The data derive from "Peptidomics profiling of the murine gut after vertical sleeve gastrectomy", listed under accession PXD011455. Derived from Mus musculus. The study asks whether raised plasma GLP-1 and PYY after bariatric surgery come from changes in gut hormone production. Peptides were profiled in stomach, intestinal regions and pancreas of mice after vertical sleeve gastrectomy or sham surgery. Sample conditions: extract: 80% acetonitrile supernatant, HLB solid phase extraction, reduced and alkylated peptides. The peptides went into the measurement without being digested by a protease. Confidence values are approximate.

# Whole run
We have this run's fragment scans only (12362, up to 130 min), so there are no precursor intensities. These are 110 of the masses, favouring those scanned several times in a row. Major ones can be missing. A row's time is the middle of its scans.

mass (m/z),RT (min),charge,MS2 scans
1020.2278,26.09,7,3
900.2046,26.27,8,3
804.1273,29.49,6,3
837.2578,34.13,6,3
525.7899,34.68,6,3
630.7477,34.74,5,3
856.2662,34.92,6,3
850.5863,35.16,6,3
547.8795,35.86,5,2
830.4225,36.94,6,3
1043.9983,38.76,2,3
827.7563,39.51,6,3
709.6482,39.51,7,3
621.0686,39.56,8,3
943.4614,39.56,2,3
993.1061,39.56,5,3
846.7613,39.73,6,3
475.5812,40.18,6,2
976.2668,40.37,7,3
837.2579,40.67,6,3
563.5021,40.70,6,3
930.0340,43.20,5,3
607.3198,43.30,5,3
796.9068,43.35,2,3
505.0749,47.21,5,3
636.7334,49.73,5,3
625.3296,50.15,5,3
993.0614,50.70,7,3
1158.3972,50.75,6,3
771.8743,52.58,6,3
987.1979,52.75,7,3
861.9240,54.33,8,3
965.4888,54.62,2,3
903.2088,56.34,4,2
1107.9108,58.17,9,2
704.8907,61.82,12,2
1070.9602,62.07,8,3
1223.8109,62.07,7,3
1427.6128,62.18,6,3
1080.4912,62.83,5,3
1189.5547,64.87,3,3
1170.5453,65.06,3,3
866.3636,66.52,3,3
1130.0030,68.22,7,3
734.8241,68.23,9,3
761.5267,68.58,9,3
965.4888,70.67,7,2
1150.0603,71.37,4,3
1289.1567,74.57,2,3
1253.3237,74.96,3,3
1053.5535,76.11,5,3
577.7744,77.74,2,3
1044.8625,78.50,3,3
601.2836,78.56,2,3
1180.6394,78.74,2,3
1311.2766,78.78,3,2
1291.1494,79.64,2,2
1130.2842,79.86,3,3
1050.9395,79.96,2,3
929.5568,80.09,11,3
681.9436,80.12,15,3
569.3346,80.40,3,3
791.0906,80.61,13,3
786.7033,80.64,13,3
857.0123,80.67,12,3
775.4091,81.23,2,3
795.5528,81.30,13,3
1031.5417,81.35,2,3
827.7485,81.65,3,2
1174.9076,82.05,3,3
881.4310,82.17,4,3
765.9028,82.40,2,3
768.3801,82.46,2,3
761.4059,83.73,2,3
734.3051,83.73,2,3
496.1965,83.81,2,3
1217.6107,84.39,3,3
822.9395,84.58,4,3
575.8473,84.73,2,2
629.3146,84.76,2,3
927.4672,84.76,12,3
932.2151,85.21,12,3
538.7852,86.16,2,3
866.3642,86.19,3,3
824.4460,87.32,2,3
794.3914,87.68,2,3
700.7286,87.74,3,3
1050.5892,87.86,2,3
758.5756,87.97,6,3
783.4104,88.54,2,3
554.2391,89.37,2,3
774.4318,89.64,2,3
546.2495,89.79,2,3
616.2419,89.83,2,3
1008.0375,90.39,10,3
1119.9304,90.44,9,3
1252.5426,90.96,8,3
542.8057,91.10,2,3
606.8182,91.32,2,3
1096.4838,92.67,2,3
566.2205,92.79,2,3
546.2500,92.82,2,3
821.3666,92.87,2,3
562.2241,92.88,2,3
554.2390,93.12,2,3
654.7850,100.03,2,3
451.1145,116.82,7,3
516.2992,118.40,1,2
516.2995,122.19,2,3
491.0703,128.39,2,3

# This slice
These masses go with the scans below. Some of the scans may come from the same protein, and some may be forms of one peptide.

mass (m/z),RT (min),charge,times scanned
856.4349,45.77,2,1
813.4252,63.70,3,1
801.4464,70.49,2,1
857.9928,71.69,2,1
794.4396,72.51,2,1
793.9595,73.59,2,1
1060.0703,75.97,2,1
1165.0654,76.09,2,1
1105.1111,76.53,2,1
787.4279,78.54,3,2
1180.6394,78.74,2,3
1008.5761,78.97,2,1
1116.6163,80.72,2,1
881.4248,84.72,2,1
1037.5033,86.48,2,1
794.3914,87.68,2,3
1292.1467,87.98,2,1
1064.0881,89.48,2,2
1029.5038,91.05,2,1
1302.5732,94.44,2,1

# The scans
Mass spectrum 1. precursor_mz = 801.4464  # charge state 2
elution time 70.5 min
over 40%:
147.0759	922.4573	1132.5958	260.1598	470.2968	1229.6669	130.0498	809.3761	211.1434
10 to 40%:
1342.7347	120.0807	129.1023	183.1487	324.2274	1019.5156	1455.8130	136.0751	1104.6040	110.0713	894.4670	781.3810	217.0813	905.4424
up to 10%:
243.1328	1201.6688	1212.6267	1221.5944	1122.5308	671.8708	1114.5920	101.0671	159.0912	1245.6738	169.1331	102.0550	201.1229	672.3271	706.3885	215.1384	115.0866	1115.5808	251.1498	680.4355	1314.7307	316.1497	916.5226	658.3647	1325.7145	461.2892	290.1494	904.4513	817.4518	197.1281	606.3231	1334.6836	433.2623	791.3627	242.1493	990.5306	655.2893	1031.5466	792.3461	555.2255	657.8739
Ions assigned: y1 at 147.0759; y2 at 260.1598; y4 at 470.2968; y6 at 680.4355; b2 at 217.0813; b3 at 316.1497; b7 at 809.3761; b8 at 922.4573; b9 at 1019.5156; b10 at 1132.5958; b12 at 1342.7347; b12 2+ at 671.8708; b13 at 1455.8130; y1-NH3 at 130.0498; y2-H2O at 242.1493; y2-NH3 at 243.1328; b6-NH3 at 655.2893; b7-H2O at 791.3627; b7-NH3 at 792.3461; b8-H2O at 904.4513; b8-NH3 at 905.4424; b10-H2O at 1114.5920; b10-NH3 at 1115.5808; b11-NH3 at 1212.6267; b11-H2O 2+ at 606.3231; b12-NH3 at 1325.7145; a7 at 781.3810; a8 at 894.4670; a10 at 1104.6040; a12 at 1314.7307; internal LP-CO at 183.1487; internal LP at 211.1434; internal LH at 251.1498; internal LPL at 324.2274; internal LHLP at 461.2892; immonium E at 102.0550; immonium H at 110.0713
Sequence: TDVENLHLPLPLLQ [secure]

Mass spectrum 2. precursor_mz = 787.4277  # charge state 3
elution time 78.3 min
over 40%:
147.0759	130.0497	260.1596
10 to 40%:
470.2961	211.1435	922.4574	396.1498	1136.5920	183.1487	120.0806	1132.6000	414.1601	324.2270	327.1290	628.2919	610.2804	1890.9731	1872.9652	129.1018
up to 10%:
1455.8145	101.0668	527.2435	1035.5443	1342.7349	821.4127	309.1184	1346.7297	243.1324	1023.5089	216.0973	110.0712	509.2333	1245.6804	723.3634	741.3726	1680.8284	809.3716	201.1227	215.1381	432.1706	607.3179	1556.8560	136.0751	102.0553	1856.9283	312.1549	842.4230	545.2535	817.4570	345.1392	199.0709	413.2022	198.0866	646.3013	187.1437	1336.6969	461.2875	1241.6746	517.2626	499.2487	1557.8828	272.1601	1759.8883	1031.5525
Against scan 1, this peptide measures about 758.38 Da heavier. Recurring here: that scan's y1, y2 and y4. Shifted by that mass: scan 1's b8 to 1680.8284 (b15 here), b10 to 1890.9731 (b17 here).
Ions assigned: y1 at 147.0759; y2 at 260.1596; y4 at 470.2961; b3 at 345.1392; b4 at 432.1706; b5 at 545.2535; b6 at 646.3013; b15 at 1680.8284; b17 at 1890.9731; y1-NH3 at 130.0497; y2-NH3 at 243.1324; b2-H2O at 199.0709; b3-H2O at 327.1290; b4-H2O at 414.1601; b5-H2O at 527.2435; b6-H2O at 628.2919; b7-H2O at 741.3726; b8-H2O at 842.4230; b16-H2O at 1759.8883; b17-H2O at 1872.9652; a1 at 102.0553; a5 at 517.2626; internal LP-CO at 183.1487; internal LT-CO at 187.1437; internal SQ-H2O at 198.0866; internal SL at 201.1227; internal LP at 211.1435; internal LT at 215.1381; internal SQ at 216.0973; internal LPL at 324.2270; internal LHLP at 461.2875; immonium H at 110.0712
Sequence: ESQSLTLTDVENLHLPLPLLQ [probable]

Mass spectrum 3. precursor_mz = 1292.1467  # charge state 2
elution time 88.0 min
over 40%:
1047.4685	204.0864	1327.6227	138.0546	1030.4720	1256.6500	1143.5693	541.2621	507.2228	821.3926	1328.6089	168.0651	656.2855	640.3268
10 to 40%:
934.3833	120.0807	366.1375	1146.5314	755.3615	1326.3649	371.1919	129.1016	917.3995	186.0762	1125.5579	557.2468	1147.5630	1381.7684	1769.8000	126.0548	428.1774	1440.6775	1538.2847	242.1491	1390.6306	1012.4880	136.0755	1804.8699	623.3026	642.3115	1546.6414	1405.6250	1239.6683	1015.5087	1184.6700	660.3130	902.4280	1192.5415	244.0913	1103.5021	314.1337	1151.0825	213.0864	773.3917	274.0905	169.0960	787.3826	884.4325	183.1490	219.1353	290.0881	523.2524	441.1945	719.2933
Ions assigned: y7 at 821.3926; y11 at 1327.6227; y12 at 1440.6775; b2 at 242.1491; b3 at 371.1919; b7 at 787.3826; b11 at 1143.5693; b12 at 1256.6500; b10-H2O at 1012.4880; b11-H2O at 1125.5579; b12-NH3 at 1239.6683; internal PDT at 314.1337; internal PDTN at 428.1774; internal PFFD at 507.2228; internal PDTNIV at 640.3268; internal PFFDPD at 719.2933; immonium F at 120.0807; immonium Y at 136.0755
Sequence: LQELDTSSGVLLPFFDPDTNIVY [probable]

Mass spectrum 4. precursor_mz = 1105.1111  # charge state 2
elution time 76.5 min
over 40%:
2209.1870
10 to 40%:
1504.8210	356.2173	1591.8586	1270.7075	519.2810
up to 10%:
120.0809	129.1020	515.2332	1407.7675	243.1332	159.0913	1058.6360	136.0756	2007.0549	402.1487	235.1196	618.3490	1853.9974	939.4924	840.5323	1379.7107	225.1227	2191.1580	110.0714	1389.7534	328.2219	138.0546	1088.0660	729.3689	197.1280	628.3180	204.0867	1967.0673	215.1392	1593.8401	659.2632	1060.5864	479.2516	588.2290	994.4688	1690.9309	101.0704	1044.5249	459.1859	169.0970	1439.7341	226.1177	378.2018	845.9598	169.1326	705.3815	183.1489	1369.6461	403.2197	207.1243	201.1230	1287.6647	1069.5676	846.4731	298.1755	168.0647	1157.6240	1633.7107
Ions assigned: y8 at 840.5323; y10 at 1058.6360; y12 at 1270.7075; y13 at 1407.7675; y14 at 1504.8210; y15 at 1591.8586; y16 at 1690.9309; y16 2+ at 845.9598; y17 at 1853.9974; y18 at 1967.0673; b2 at 243.1332; b3 at 356.2173; b4 at 519.2810; b5 at 618.3490; b6 at 705.3815; b8 at 939.4924; b18 at 2007.0549; b19 2+ at 1060.5864; y13-H2O at 1389.7534; b2-H2O at 225.1227; a2 at 215.1392; a3 at 328.2219; p at 2209.1870; internal SL at 201.1230; internal PH-CO at 207.1243; internal PH at 235.1196; internal PSL at 298.1755; immonium H at 110.0714; immonium F at 120.0809; immonium Y at 136.0756
Sequence: [Acetyl]-SILYVSPHPDAFPSLRALIA [secure]

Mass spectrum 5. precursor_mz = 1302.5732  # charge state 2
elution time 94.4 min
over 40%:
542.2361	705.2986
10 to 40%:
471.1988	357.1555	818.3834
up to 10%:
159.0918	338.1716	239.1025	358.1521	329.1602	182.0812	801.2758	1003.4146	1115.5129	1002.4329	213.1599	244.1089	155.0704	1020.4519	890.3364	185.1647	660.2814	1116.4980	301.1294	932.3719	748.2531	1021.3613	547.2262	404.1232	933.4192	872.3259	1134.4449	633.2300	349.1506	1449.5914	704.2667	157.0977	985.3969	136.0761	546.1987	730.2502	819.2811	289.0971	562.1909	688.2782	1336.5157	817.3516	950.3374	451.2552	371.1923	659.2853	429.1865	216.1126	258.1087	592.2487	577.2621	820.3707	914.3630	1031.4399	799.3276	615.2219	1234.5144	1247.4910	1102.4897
Ions assigned: y1 at 182.0812; y2 at 239.1025; y3 at 338.1716; y4 at 451.2552; b3 at 357.1555; b4 at 471.1988; b5 at 542.2361; b6 at 705.2986; b7 at 818.3834; b8 at 933.4192; b9 at 1020.4519; b6-NH3 at 688.2782; b9-H2O at 1002.4329; b9-NH3 at 1003.4146; b10-H2O at 1115.5129; b10-NH3 at 1116.4980; a3 at 329.1602; internal VG at 157.0977; internal IV-CO at 185.1647; internal IV at 213.1599; internal GW-CO at 216.1126; internal GW at 244.1089; internal DAA at 258.1087; internal C[Carbamidomethyl]Q at 289.0971; internal WN at 301.1294; internal NAY at 349.1506; internal GWN at 358.1521; internal DAAI at 371.1923; internal C[Carbamidomethyl]QD at 404.1232; internal GWNA at 429.1865; immonium Y at 136.0761; immonium W at 159.0918
Sequence: [Acetyl]-AGWNAYIDSLMADGTC[Carbamidomethyl]QDAAIVGY [probable]

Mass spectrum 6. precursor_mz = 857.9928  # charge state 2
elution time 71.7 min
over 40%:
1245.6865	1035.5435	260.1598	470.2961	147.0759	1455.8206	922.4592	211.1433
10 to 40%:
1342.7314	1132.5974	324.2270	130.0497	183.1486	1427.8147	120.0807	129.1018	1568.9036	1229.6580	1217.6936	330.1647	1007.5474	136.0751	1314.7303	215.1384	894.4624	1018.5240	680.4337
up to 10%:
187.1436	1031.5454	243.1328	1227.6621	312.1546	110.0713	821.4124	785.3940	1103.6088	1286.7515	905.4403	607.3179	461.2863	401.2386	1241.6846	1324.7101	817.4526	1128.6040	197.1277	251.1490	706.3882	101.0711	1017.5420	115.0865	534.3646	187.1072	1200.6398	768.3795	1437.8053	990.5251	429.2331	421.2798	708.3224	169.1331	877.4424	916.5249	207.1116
Against scan 1, the neutral mass is about 113.09 Da heavier. Shared peaks include that scan's y1, y2, y4 and y6. Shifted by that mass: that scan's b2 to 330.1647 (b3 here), b3 to 429.2331 (b4 here), b7 to 922.4592 (b8 here), b8 to 1035.5435 (b9 here), b9 to 1132.5974 (b10 here).
Ions assigned: y1 at 147.0759; y2 at 260.1598; y4 at 470.2961; y6 at 680.4337; y11 at 1286.7515; b2 at 215.1384; b3 at 330.1647; b4 at 429.2331; b7 at 785.3940; b8 at 922.4592; b9 at 1035.5435; b10 at 1132.5974; b11 at 1245.6865; b12 at 1342.7314; b13 at 1455.8206; b14 at 1568.9036; y1-NH3 at 130.0497; y2-NH3 at 243.1328; b2-H2O at 197.1277; b3-H2O at 312.1546; b7-NH3 at 768.3795; b8-NH3 at 905.4403; b9-H2O at 1017.5420; b9-NH3 at 1018.5240; b11-H2O at 1227.6621; b13-H2O at 1437.8053; a2 at 187.1436; a4 at 401.2386; a8 at 894.4624; a9 at 1007.5474; a11 at 1217.6936; a12 at 1314.7303; a13 at 1427.8147; internal LP-CO at 183.1486; internal LP at 211.1433; internal LH at 251.1490; internal LPL at 324.2270; internal LPLP at 421.2798; internal LHLP at 461.2863; internal PLPLL at 534.3646; immonium Q at 101.0711; immonium H at 110.0713
Sequence: LTDVENLHLPLPLLQ [secure]

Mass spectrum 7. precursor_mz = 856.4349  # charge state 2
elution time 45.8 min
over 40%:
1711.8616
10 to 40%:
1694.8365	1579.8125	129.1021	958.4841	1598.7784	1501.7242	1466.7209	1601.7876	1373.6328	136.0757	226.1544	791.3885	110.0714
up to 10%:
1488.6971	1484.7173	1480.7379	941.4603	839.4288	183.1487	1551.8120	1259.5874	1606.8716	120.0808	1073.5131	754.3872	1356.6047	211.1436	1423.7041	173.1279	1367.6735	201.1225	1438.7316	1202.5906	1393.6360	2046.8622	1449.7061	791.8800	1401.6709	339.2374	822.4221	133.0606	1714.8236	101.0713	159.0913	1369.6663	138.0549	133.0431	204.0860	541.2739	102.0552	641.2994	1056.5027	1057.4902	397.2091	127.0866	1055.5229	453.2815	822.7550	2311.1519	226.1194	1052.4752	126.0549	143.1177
Ions assigned: y1 at 133.0606; y8 at 958.4841; y9 at 1073.5131; y10 at 1259.5874; y11 at 1373.6328; y12 at 1501.7242; y13 at 1598.7784; b2 at 211.1436; b3 at 339.2374; b4 at 453.2815; b6 at 754.3872; b12 at 1480.7379; b13 at 1579.8125; y8-NH3 at 941.4603; y11-NH3 at 1356.6047; a2 at 183.1487; a13 at 1551.8120; p at 1711.8616; internal PKNWD at 641.2994; immonium W at 159.0913
Sequence: LPKNWDWRNVNGVN [secure]

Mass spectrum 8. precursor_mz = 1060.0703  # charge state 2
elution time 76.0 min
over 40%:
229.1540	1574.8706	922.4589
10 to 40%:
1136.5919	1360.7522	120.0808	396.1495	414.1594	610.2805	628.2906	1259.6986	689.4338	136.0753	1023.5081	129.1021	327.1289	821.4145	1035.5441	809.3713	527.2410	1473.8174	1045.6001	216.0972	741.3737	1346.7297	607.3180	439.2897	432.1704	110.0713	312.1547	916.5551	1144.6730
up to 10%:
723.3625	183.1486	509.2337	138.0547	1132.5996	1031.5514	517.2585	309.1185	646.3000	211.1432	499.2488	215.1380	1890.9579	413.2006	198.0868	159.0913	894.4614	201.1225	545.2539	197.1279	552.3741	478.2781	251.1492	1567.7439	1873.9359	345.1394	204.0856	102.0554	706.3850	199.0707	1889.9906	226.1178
Relative to scan 2, this peptide measures about 241.14 Da lighter. Recurring here: that scan's b3, b4, b5, b6 and b17. Shifted by that mass: scan 2's y4 to 229.1540 (y2 here).
Ions assigned: y2 at 229.1540; y4 at 439.2897; y5 at 552.3741; y6 at 689.4338; y8 at 916.5551; y9 at 1045.6001; y10 at 1144.6730; y11 at 1259.6986; y12 at 1360.7522; y13 at 1473.8174; y14 at 1574.8706; b3 at 345.1394; b4 at 432.1704; b5 at 545.2539; b6 at 646.3000; b14 at 1567.7439; b17 at 1890.9579; y2-H2O at 211.1432; b2-H2O at 199.0707; b3-H2O at 327.1289; b4-H2O at 414.1594; b5-H2O at 527.2410; b6-H2O at 628.2906; b7-H2O at 741.3737; b17-NH3 at 1873.9359; a1 at 102.0554; a5 at 517.2585; internal LT-H2O at 197.1279; internal SQ-H2O at 198.0868; internal SL at 201.1225; internal LT at 215.1380; internal SQ at 216.0972; internal LH at 251.1492; internal NLHL at 478.2781; immonium H at 110.0713
Sequence: ESQSLTLTDVENLHLPLPL [secure]

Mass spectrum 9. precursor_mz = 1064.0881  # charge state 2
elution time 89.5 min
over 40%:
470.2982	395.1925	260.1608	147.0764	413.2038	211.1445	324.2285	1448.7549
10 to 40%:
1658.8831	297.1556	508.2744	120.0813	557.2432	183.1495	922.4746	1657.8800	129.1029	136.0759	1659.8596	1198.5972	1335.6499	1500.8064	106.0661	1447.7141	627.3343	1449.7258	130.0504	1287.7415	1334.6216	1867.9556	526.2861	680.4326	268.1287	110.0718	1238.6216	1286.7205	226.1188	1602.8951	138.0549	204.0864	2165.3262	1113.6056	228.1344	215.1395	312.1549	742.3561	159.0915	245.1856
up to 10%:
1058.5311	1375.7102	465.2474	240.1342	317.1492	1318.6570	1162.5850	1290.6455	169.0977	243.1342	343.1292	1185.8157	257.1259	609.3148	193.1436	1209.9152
Against scan 2, the neutral mass is about 233.10 Da lighter. Shared peaks include that scan's y1, y2 and y4. Shifted by that mass: scan 2's b5 to 312.1549 (b3 here), b6 to 413.2038 (b4 here), b17 to 1657.8800 (b15 here).
Ions assigned: y1 at 147.0764; y2 at 260.1608; y4 at 470.2982; y6 at 680.4326; b3 at 312.1549; b4 at 413.2038; b5 at 526.2861; b6 at 627.3343; b7 at 742.3561; b15 at 1657.8800; y1-NH3 at 130.0504; y2-NH3 at 243.1342; b4-H2O at 395.1925; b5-H2O at 508.2744; internal LPL at 324.2285; immonium H at 110.0718; b15 13C at 1658.8831
Sequence: [Gln->pyro-Glu]-QSLTLTDVENLHLPLPLLQ [secure]

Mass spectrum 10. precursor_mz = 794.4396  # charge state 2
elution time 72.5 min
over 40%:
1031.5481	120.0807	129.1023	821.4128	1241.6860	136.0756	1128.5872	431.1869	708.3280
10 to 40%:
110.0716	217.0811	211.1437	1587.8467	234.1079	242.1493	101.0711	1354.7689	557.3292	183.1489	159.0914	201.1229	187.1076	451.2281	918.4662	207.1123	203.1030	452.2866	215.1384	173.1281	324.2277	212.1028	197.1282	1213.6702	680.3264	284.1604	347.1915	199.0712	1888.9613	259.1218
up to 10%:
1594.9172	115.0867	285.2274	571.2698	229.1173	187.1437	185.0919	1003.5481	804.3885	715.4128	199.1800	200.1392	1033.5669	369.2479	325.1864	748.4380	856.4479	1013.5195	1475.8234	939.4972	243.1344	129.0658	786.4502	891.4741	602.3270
Ions assigned: y2 at 234.1079; y3 at 347.1915; y5 at 557.3292; b5 at 571.2698; b6 at 708.3280; b7 at 821.4128; b8 at 918.4662; b9 at 1031.5481; b11 at 1241.6860; b12 at 1354.7689; y2-NH3 at 217.0811; b7-NH3 at 804.3885; b8-NH3 2+ at 451.2281; a2 at 187.1076; a9 at 1003.5481; internal LP-CO at 183.1489; internal VE-CO at 201.1229; internal LP at 211.1437; internal VE at 229.1173; internal LQ at 242.1493; internal LPL at 324.2277; internal PLLQ at 452.2866; immonium Q at 101.0711; immonium H at 110.0716
Sequence: DVENLHLPLPLLQS [secure]

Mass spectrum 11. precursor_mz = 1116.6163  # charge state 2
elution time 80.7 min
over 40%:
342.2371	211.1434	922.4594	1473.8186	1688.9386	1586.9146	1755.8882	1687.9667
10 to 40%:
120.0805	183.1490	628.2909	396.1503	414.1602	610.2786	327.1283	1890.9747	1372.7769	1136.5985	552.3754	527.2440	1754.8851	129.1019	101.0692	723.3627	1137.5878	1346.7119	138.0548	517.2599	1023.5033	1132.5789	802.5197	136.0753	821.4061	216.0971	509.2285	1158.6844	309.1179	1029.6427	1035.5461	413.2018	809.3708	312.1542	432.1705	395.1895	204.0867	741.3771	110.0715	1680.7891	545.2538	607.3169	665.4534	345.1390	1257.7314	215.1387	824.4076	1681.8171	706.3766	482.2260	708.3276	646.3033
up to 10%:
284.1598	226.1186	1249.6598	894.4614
Against scan 8, this peptide measures about 113.09 Da heavier. Shared peaks include scan 8's b3, b4, b5, b6 and b17. Shifted by that mass: that scan's y2 to 342.2371 (y3 here), y4 to 552.3754 (y5 here), y5 to 665.4534 (y6 here), y6 to 802.5197 (y7 here), y8 to 1029.6427 (y9 here).
Ions assigned: y3 at 342.2371; y5 at 552.3754; y6 at 665.4534; y7 at 802.5197; y9 at 1029.6427; y10 at 1158.6844; y12 at 1372.7769; y13 at 1473.8186; y14 at 1586.9146; y15 at 1687.9667; b3 at 345.1390; b4 at 432.1705; b5 at 545.2538; b6 at 646.3033; b17 at 1890.9747; b3-H2O at 327.1283; b4-H2O at 414.1602; b5-H2O at 527.2440; b6-H2O at 628.2909; b7-H2O at 741.3771; a5 at 517.2599; internal LP-CO at 183.1490; internal LP at 211.1434; internal LT at 215.1387; internal SQ at 216.0971; immonium Q at 101.0692; immonium H at 110.0715
Sequence: ESQSLTLTDVENLHLPLPLL [secure]

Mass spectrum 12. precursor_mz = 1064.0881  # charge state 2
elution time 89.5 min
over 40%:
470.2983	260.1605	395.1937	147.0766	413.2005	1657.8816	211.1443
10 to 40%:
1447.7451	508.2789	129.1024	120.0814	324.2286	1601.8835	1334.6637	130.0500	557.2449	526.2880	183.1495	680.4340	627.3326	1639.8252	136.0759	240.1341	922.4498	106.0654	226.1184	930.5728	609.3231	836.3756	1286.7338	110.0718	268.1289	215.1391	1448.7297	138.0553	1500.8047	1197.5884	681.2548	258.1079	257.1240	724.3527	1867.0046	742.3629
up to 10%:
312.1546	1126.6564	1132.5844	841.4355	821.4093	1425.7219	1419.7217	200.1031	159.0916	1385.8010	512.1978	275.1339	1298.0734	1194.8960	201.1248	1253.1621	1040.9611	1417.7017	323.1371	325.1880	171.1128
The same precursor as scan 9 and at about the same time. Recurring here: that scan's b5, b6, b7, b15, y1, y2, y4 and y6.
Ions assigned: y1 at 147.0766; y2 at 260.1605; y4 at 470.2983; y6 at 680.4340; y8 at 930.5728; y11 at 1286.7338; y12 at 1385.8010; y14 at 1601.8835; b3 at 312.1546; b4 at 413.2005; b5 at 526.2880; b6 at 627.3326; b7 at 742.3629; b8 at 841.4355; b11 at 1197.5884; b12 at 1334.6637; b13 at 1447.7451; b15 at 1657.8816; y1-NH3 at 130.0500; b4-H2O at 395.1937; b5-H2O at 508.2789; b6-H2O at 609.3231; b7-H2O at 724.3527; internal LP-CO at 183.1495; internal SL at 201.1248; internal LP at 211.1443; internal LT at 215.1391; internal LPL at 324.2286; immonium H at 110.0718
Sequence: [Gln->pyro-Glu]-QSLTLTDVENLHLPLPLLQ [secure]

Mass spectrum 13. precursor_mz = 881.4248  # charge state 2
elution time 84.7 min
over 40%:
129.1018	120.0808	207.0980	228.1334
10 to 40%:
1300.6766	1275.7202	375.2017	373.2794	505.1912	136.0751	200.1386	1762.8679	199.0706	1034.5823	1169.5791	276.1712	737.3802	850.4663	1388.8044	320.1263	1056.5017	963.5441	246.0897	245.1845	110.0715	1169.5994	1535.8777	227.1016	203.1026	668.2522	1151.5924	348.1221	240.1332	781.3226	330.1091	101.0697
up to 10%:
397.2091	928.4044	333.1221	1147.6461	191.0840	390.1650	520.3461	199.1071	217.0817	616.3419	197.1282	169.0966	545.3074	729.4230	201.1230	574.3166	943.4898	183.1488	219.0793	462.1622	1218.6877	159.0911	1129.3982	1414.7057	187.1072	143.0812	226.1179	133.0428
Ions assigned: y2 at 245.1845; y3 at 373.2794; y4 at 520.3461; y10 at 1300.6766; y11 at 1414.7057; b2 at 217.0817; b3 at 348.1221; b4 at 462.1622; b9 at 1129.3982; b2-H2O at 199.0706; b3-H2O at 330.1091; a3 at 320.1263; internal SMN at 333.1221; internal PEY at 390.1650; internal PEYD at 505.1912; internal PEYDY at 668.2522; immonium F at 120.0808; immonium Y at 136.0751
Sequence: [Acetyl]-SSMNPEYDYLFKLL [secure]

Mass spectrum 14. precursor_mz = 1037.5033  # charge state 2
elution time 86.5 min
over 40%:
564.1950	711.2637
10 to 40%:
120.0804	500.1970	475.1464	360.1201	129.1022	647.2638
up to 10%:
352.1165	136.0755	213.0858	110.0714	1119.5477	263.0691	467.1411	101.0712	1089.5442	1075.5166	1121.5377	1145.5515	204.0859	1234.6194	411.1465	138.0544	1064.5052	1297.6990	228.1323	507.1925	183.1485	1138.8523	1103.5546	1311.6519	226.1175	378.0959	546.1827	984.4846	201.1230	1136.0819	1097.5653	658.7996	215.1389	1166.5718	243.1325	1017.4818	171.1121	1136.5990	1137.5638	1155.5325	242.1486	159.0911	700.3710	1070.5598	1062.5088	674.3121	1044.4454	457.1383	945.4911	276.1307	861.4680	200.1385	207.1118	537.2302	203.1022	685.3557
Ions assigned: y3 at 352.1165; y4 at 467.1411; y5 at 564.1950; y6 at 711.2637; b2 at 243.1325; b7 at 685.3557; b11 at 1137.5638; y5-CH4SO at 500.1970; y5-H2O at 546.1827; y6-CH4SO at 647.2638; b11-H2O at 1119.5477; a2 at 215.1389; internal SI at 201.1230; internal PD at 213.0858; internal DM[Oxidation] at 263.0691; internal PDM[Oxidation] at 360.1201; internal DM[Oxidation]D at 378.0959; internal PDM[Oxidation]D at 475.1464; internal FPDM[Oxidation] at 507.1925; immonium F at 120.0804
Sequence: IEGANSIFTGFLLFPDM[Oxidation]DA [probable]

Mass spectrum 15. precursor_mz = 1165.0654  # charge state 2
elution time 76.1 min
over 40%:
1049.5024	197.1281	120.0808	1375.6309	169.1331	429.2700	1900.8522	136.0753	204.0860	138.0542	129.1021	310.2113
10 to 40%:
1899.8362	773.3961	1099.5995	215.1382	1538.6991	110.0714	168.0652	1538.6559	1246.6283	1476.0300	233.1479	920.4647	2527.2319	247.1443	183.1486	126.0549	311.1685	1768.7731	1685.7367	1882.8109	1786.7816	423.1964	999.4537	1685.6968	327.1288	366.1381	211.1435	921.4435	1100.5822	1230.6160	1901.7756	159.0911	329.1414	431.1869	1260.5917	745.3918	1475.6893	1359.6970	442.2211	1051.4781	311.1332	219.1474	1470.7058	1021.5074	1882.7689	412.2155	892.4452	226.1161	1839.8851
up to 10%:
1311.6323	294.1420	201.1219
Ions assigned: y2 at 233.1479; y4 at 429.2700; b2 at 247.1443; b6 at 773.3961; b7 at 920.4647; b8 at 1049.5024; b10 at 1260.5917; b11 at 1375.6309; b12 at 1538.6991; b13 at 1685.7367; b14 at 1786.7816; b15 at 1900.8522; b16 2+ at 999.4537; y2-H2O at 215.1382; b14-H2O at 1768.7731; b15-H2O at 1882.8109; a2 at 219.1474; a8 at 1021.5074; internal PV-CO at 169.1331; internal PV at 197.1281; internal PVL at 310.2113; internal NPV at 311.1685; internal PND at 327.1288; internal TNPV at 412.2155; immonium H at 110.0714; immonium F at 120.0808; immonium Y at 136.0753
Sequence: FVLEFHFEPNDYFTNPVLT [secure]

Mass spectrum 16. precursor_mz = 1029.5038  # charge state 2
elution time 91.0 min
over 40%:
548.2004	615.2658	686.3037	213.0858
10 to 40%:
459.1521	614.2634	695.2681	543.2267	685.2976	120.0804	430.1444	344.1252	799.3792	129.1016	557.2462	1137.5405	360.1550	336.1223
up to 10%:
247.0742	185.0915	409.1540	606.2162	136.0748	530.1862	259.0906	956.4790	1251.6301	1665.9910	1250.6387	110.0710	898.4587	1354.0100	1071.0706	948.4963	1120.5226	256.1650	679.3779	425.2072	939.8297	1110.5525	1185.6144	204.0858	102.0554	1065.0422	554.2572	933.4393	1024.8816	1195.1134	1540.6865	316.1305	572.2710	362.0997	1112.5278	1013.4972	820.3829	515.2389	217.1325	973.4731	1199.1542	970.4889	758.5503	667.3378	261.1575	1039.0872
Compared with scan 14, this peptide measures about 16.00 Da lighter. Moved by the same mass: scan 14's y3 to 336.1223, y5 to 548.2004, y6 to 695.2681.
Ions assigned: y3 at 336.1223; y5 at 548.2004; y6 at 695.2681; b6 at 572.2710; b12 at 1250.6387; y5-H2O at 530.1862; b6-H2O at 554.2572; b7-H2O at 667.3378; b11-NH3 at 1120.5226; internal PDM at 344.1252; internal FPD at 360.1550; internal DMD at 362.0997; internal PDMD at 459.1521; immonium E at 102.0554; immonium F at 120.0804
Sequence: IEGANSIFTGFLLFPDMDA [probable]

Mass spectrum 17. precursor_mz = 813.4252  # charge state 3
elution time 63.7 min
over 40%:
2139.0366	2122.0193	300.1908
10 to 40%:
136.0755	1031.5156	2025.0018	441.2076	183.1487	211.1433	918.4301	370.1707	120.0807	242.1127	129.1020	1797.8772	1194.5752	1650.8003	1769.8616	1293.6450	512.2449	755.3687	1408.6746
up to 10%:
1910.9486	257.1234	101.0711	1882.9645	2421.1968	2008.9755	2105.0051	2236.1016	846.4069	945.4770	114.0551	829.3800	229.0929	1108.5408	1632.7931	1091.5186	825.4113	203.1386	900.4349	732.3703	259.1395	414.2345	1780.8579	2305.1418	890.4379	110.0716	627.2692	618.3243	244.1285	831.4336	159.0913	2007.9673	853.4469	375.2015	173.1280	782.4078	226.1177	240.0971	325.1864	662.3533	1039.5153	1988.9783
Ions assigned: y2 at 203.1386; y3 at 300.1908; y4 at 414.2345; b1 at 114.0551; b2 at 242.1127; b3 at 370.1707; b4 at 441.2076; b5 at 512.2449; b6 at 627.2692; b7 at 755.3687; b8 at 918.4301; b9 at 1031.5156; b10 at 1194.5752; b11 at 1293.6450; b12 at 1408.6746; b14 at 1650.8003; b15 at 1797.8772; b16 at 1910.9486; b17 at 2025.0018; b18 at 2139.0366; b19 at 2236.1016; b14-H2O at 1632.7931; b15-NH3 at 1780.8579; b15-H2O 2+ at 890.4379; b17-NH3 at 2007.9673; b18-NH3 at 2122.0193; a16 at 1882.9645; internal PL-CO at 183.1487; internal PL at 211.1433; internal NN at 229.0929; internal DK at 244.1285; internal QQ at 257.1234; internal NPL at 325.1864; internal NFI at 375.2015; immonium Q at 101.0711; immonium F at 120.0807; immonium Y at 136.0755; b17-NH3 13C at 2008.9755
Sequence: [Acetyl]-AQQAADKYLYVDKNFINNPLA [probable]

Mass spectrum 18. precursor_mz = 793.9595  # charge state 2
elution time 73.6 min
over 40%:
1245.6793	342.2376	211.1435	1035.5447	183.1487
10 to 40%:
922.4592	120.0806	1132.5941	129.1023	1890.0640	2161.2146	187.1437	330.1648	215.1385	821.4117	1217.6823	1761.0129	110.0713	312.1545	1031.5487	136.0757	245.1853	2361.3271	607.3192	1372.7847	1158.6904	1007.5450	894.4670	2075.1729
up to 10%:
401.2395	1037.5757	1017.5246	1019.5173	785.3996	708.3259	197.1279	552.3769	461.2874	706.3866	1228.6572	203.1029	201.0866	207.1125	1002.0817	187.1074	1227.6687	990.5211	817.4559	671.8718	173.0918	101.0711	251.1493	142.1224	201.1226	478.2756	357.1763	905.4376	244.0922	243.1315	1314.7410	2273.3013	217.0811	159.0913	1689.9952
Against scan 6, the neutral mass is about 128.07 Da lighter. The peaks in common include that scan's b2, b3, b7, b8, b9, b10 and b11. Moved by the same mass: scan 6's y4 to 342.2376 (y3 here), y6 to 552.3769 (y5 here), y11 to 1158.6904 (y10 here).
Ions assigned: y2 at 245.1853; y3 at 342.2376; y5 at 552.3769; y10 at 1158.6904; y12 at 1372.7847; b2 at 215.1385; b3 at 330.1648; b7 at 785.3996; b8 at 922.4592; b9 at 1035.5447; b10 at 1132.5941; b11 at 1245.6793; b12 2+ at 671.8718; b2-H2O at 197.1279; b3-H2O at 312.1545; b8-NH3 at 905.4376; b9-H2O at 1017.5246; b11-H2O at 1227.6687; b11-NH3 at 1228.6572; a2 at 187.1437; a8 at 894.4670; a9 at 1007.5450; a11 at 1217.6823; internal LP-CO at 183.1487; internal LP at 211.1435; internal TD at 217.0811; internal EN at 244.0922; internal LH at 251.1493; internal ENL at 357.1763; internal LHLP at 461.2874; internal NLHL at 478.2756; immonium H at 110.0713
Sequence: LTDVENLHLPLPLL [secure]

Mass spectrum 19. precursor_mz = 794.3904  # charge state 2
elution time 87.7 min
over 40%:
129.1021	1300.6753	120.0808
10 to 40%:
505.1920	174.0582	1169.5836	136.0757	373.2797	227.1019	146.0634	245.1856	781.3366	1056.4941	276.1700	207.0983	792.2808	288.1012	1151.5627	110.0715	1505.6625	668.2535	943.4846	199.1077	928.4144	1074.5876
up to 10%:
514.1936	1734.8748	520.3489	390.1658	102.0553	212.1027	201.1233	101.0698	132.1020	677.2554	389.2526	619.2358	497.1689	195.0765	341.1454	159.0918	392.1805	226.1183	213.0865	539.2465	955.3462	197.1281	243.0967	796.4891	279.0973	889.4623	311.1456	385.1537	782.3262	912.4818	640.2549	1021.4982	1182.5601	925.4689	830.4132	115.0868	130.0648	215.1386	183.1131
Compared with scan 13, this peptide measures about 174.07 Da lighter. Shared peaks include scan 13's y2, y3, y4 and y10. Shifted by that mass: that scan's b3 to 174.0582 (b1 here), b4 to 288.1012 (b2 here), b9 to 955.3462 (b7 here).
Ions assigned: y1 at 132.1020; y2 at 245.1856; y3 at 373.2797; y4 at 520.3489; y6 at 796.4891; y8 at 1074.5876; y10 at 1300.6753; b1 at 174.0582; b2 at 288.1012; b3 at 385.1537; b4 at 514.1936; b5 at 677.2554; b6 at 792.2808; b7 at 955.3462; b4-NH3 at 497.1689; a1 at 146.0634; internal NPE at 341.1454; internal LFK at 389.2526; internal PEY at 390.1658; internal DYL at 392.1805; internal PEYD at 505.1920; internal DYLF at 539.2465; internal PEYDY at 668.2535; internal PEYDYL at 781.3366; immonium E at 102.0553; immonium F at 120.0808; immonium Y at 136.0757
Sequence: [Acetyl]-MNPEYDYLFKLL [secure]

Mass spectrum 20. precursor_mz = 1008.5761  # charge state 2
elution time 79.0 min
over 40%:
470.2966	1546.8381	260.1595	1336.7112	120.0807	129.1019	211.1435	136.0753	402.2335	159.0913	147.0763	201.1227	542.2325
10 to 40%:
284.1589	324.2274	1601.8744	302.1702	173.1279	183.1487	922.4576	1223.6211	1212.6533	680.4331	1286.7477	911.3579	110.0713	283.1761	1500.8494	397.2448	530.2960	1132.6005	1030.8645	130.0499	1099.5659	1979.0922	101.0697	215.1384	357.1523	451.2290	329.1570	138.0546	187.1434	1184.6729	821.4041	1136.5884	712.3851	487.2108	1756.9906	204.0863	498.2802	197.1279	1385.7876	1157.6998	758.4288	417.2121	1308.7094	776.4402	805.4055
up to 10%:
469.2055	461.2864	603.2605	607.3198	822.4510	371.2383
Relative to scan 6, the neutral mass is about 301.17 Da heavier. Shared peaks include that scan's y1, y2, y4, y6 and y11. Moved by the same mass: that scan's b8 to 1223.6211 (b11 here), b9 to 1336.7112 (b12 here), b11 to 1546.8381 (b14 here), b13 to 1756.9906 (b16 here).
Ions assigned: y1 at 147.0763; y2 at 260.1595; y4 at 470.2966; y6 at 680.4331; y10 at 1157.6998; y11 at 1286.7477; y13 at 1500.8494; y14 at 1601.8744; b2 at 201.1227; b3 at 302.1702; b11 at 1223.6211; b12 at 1336.7112; b14 at 1546.8381; b15 2+ at 822.4510; b16 at 1756.9906; y1-NH3 at 130.0499; b3-H2O at 284.1589; b4-H2O at 397.2448; b7-H2O at 712.3851; a2 at 173.1279; a12 at 1308.7094; internal LP-CO at 183.1487; internal LT-CO at 187.1434; internal LT-H2O at 197.1279; internal LP at 211.1435; internal LT at 215.1384; internal LPL at 324.2274; internal LHLP at 461.2864; immonium Q at 101.0697; immonium H at 110.0713
Sequence: SLTLTDVENLHLPLPLLQ [secure]

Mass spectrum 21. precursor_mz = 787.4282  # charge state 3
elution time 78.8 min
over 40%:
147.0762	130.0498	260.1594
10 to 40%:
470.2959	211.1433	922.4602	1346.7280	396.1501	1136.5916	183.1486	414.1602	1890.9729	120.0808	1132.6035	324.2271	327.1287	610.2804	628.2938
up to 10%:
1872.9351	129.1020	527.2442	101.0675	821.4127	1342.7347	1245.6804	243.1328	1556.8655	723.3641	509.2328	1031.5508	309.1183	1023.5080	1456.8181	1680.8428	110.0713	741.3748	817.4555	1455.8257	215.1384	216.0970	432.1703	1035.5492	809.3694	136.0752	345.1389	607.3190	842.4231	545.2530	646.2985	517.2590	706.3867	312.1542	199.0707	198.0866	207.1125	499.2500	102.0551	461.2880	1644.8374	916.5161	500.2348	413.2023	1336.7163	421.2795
The same precursor as scan 2. Shared peaks include that scan's b4, b5, b6, b15, b17, y1, y2 and y4.
Ions assigned: y1 at 147.0762; y2 at 260.1594; y4 at 470.2959; b3 at 345.1389; b4 at 432.1703; b5 at 545.2530; b6 at 646.2985; b15 at 1680.8428; b17 at 1890.9729; y1-NH3 at 130.0498; y2-NH3 at 243.1328; b2-H2O at 199.0707; b3-H2O at 327.1287; b4-H2O at 414.1602; b5-H2O at 527.2442; b6-H2O at 628.2938; b7-H2O at 741.3748; b8-H2O at 842.4231; a1 at 102.0551; a5 at 517.2590; internal LP-CO at 183.1486; internal SQ-H2O at 198.0866; internal LP at 211.1433; internal LT at 215.1384; internal SQ at 216.0970; internal LPL at 324.2271; internal LPLP at 421.2795; internal LHLP at 461.2880; immonium H at 110.0713
Sequence: ESQSLTLTDVENLHLPLPLLQ [probable]

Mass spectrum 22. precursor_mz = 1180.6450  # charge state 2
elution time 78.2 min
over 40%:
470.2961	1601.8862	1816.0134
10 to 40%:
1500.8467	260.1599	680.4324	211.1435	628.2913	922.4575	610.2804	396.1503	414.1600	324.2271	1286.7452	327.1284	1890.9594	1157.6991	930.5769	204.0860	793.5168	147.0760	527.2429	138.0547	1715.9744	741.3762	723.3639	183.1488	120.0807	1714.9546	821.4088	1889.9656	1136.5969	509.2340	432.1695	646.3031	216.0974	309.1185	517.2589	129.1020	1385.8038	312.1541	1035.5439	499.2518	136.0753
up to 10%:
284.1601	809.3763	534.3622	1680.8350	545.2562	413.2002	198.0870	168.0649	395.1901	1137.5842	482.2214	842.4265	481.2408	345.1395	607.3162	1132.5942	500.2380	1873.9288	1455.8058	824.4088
The same neutral mass as scan 21, at another charge. The peaks in common include scan 21's b4, b5, b6, b15, b17, y1, y2 and y4.
Ions assigned: y1 at 147.0760; y2 at 260.1599; y4 at 470.2961; y6 at 680.4324; y7 at 793.5168; y8 at 930.5769; y10 at 1157.6991; y11 at 1286.7452; y12 at 1385.8038; y13 at 1500.8467; y14 at 1601.8862; y15 at 1714.9546; y16 at 1816.0134; b3 at 345.1395; b4 at 432.1695; b5 at 545.2562; b6 at 646.3031; b15 at 1680.8350; b17 at 1890.9594; b3-H2O at 327.1284; b4-H2O at 414.1600; b5-H2O at 527.2429; b6-H2O at 628.2913; b7-H2O at 741.3762; b8-H2O at 842.4265; b17-NH3 at 1873.9288; a5 at 517.2589; internal LP-CO at 183.1488; internal SQ-H2O at 198.0870; internal LP at 211.1435; internal SQ at 216.0974; internal LPL at 324.2271; internal PLPLL at 534.3622
Sequence: ESQSLTLTDVENLHLPLPLLQ [secure]

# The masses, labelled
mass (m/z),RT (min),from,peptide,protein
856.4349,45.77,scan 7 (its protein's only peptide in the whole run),LPKNWDWRNVNGVN,Ctsz (rests on one peptide)
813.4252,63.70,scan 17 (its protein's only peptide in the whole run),[Acetyl]-AQQAADKYLYVDKNFINNPLA,Myh9 (rests on one peptide)
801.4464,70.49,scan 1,TDVENLHLPLPLLQ,"CSN2 of Bos taurus, a contaminant"
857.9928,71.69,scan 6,LTDVENLHLPLPLLQ,"CSN2 of Bos taurus, a contaminant"
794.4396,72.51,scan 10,DVENLHLPLPLLQS,"CSN2 of Bos taurus, a contaminant"
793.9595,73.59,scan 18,LTDVENLHLPLPLL,"CSN2 of Bos taurus, a contaminant"
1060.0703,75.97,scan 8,ESQSLTLTDVENLHLPLPL,"CSN2 of Bos taurus, a contaminant"
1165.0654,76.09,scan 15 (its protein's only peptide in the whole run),FVLEFHFEPNDYFTNPVLT,Nap1l4 (rests on one peptide)
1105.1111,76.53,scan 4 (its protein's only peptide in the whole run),[Acetyl]-SILYVSPHPDAFPSLRALIA,Vars1 (rests on one peptide)
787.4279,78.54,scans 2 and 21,ESQSLTLTDVENLHLPLPLLQ,"CSN2 of Bos taurus, a contaminant"
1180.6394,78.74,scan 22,ESQSLTLTDVENLHLPLPLLQ,"CSN2 of Bos taurus, a contaminant"
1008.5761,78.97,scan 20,SLTLTDVENLHLPLPLLQ,"CSN2 of Bos taurus, a contaminant"
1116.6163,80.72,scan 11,ESQSLTLTDVENLHLPLPLL,"CSN2 of Bos taurus, a contaminant"
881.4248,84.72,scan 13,[Acetyl]-SSMNPEYDYLFKLL,Rab1a
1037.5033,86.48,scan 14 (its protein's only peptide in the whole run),IEGANSIFTGFLLFPDM[Oxidation]DA,C1qb (rests on one peptide)
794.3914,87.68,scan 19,[Acetyl]-MNPEYDYLFKLL,Rab1a (or a close relative)
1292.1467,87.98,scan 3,LQELDTSSGVLLPFFDPDTNIVY,Coro1a
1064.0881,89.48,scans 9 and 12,[Gln->pyro-Glu]-QSLTLTDVENLHLPLPLLQ,"CSN2 of Bos taurus, a contaminant"
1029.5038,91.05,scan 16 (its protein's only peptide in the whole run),IEGANSIFTGFLLFPDMDA,C1qb (rests on one peptide)
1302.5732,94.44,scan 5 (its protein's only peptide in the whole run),[Acetyl]-AGWNAYIDSLMADGTC[Carbamidomethyl]QDAAIVGY,Pfn1 (rests on one peptide)

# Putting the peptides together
- Scans 1, 2, 6, 8, 9, 10, 11, 12, 18, 20, 21 and 22: 9 peptides of Beta-casein (CSN2, P02666, Bos taurus), a common contaminant. These scans cover residues 136-157 of its 224 residues.
- Scans 13 and 19: 2 peptides of Ras-related protein Rab-1A (Rab1a, P62821). These scans cover residues 2-15 of its 205 residues. 1 of the peptides could also come from a close relative.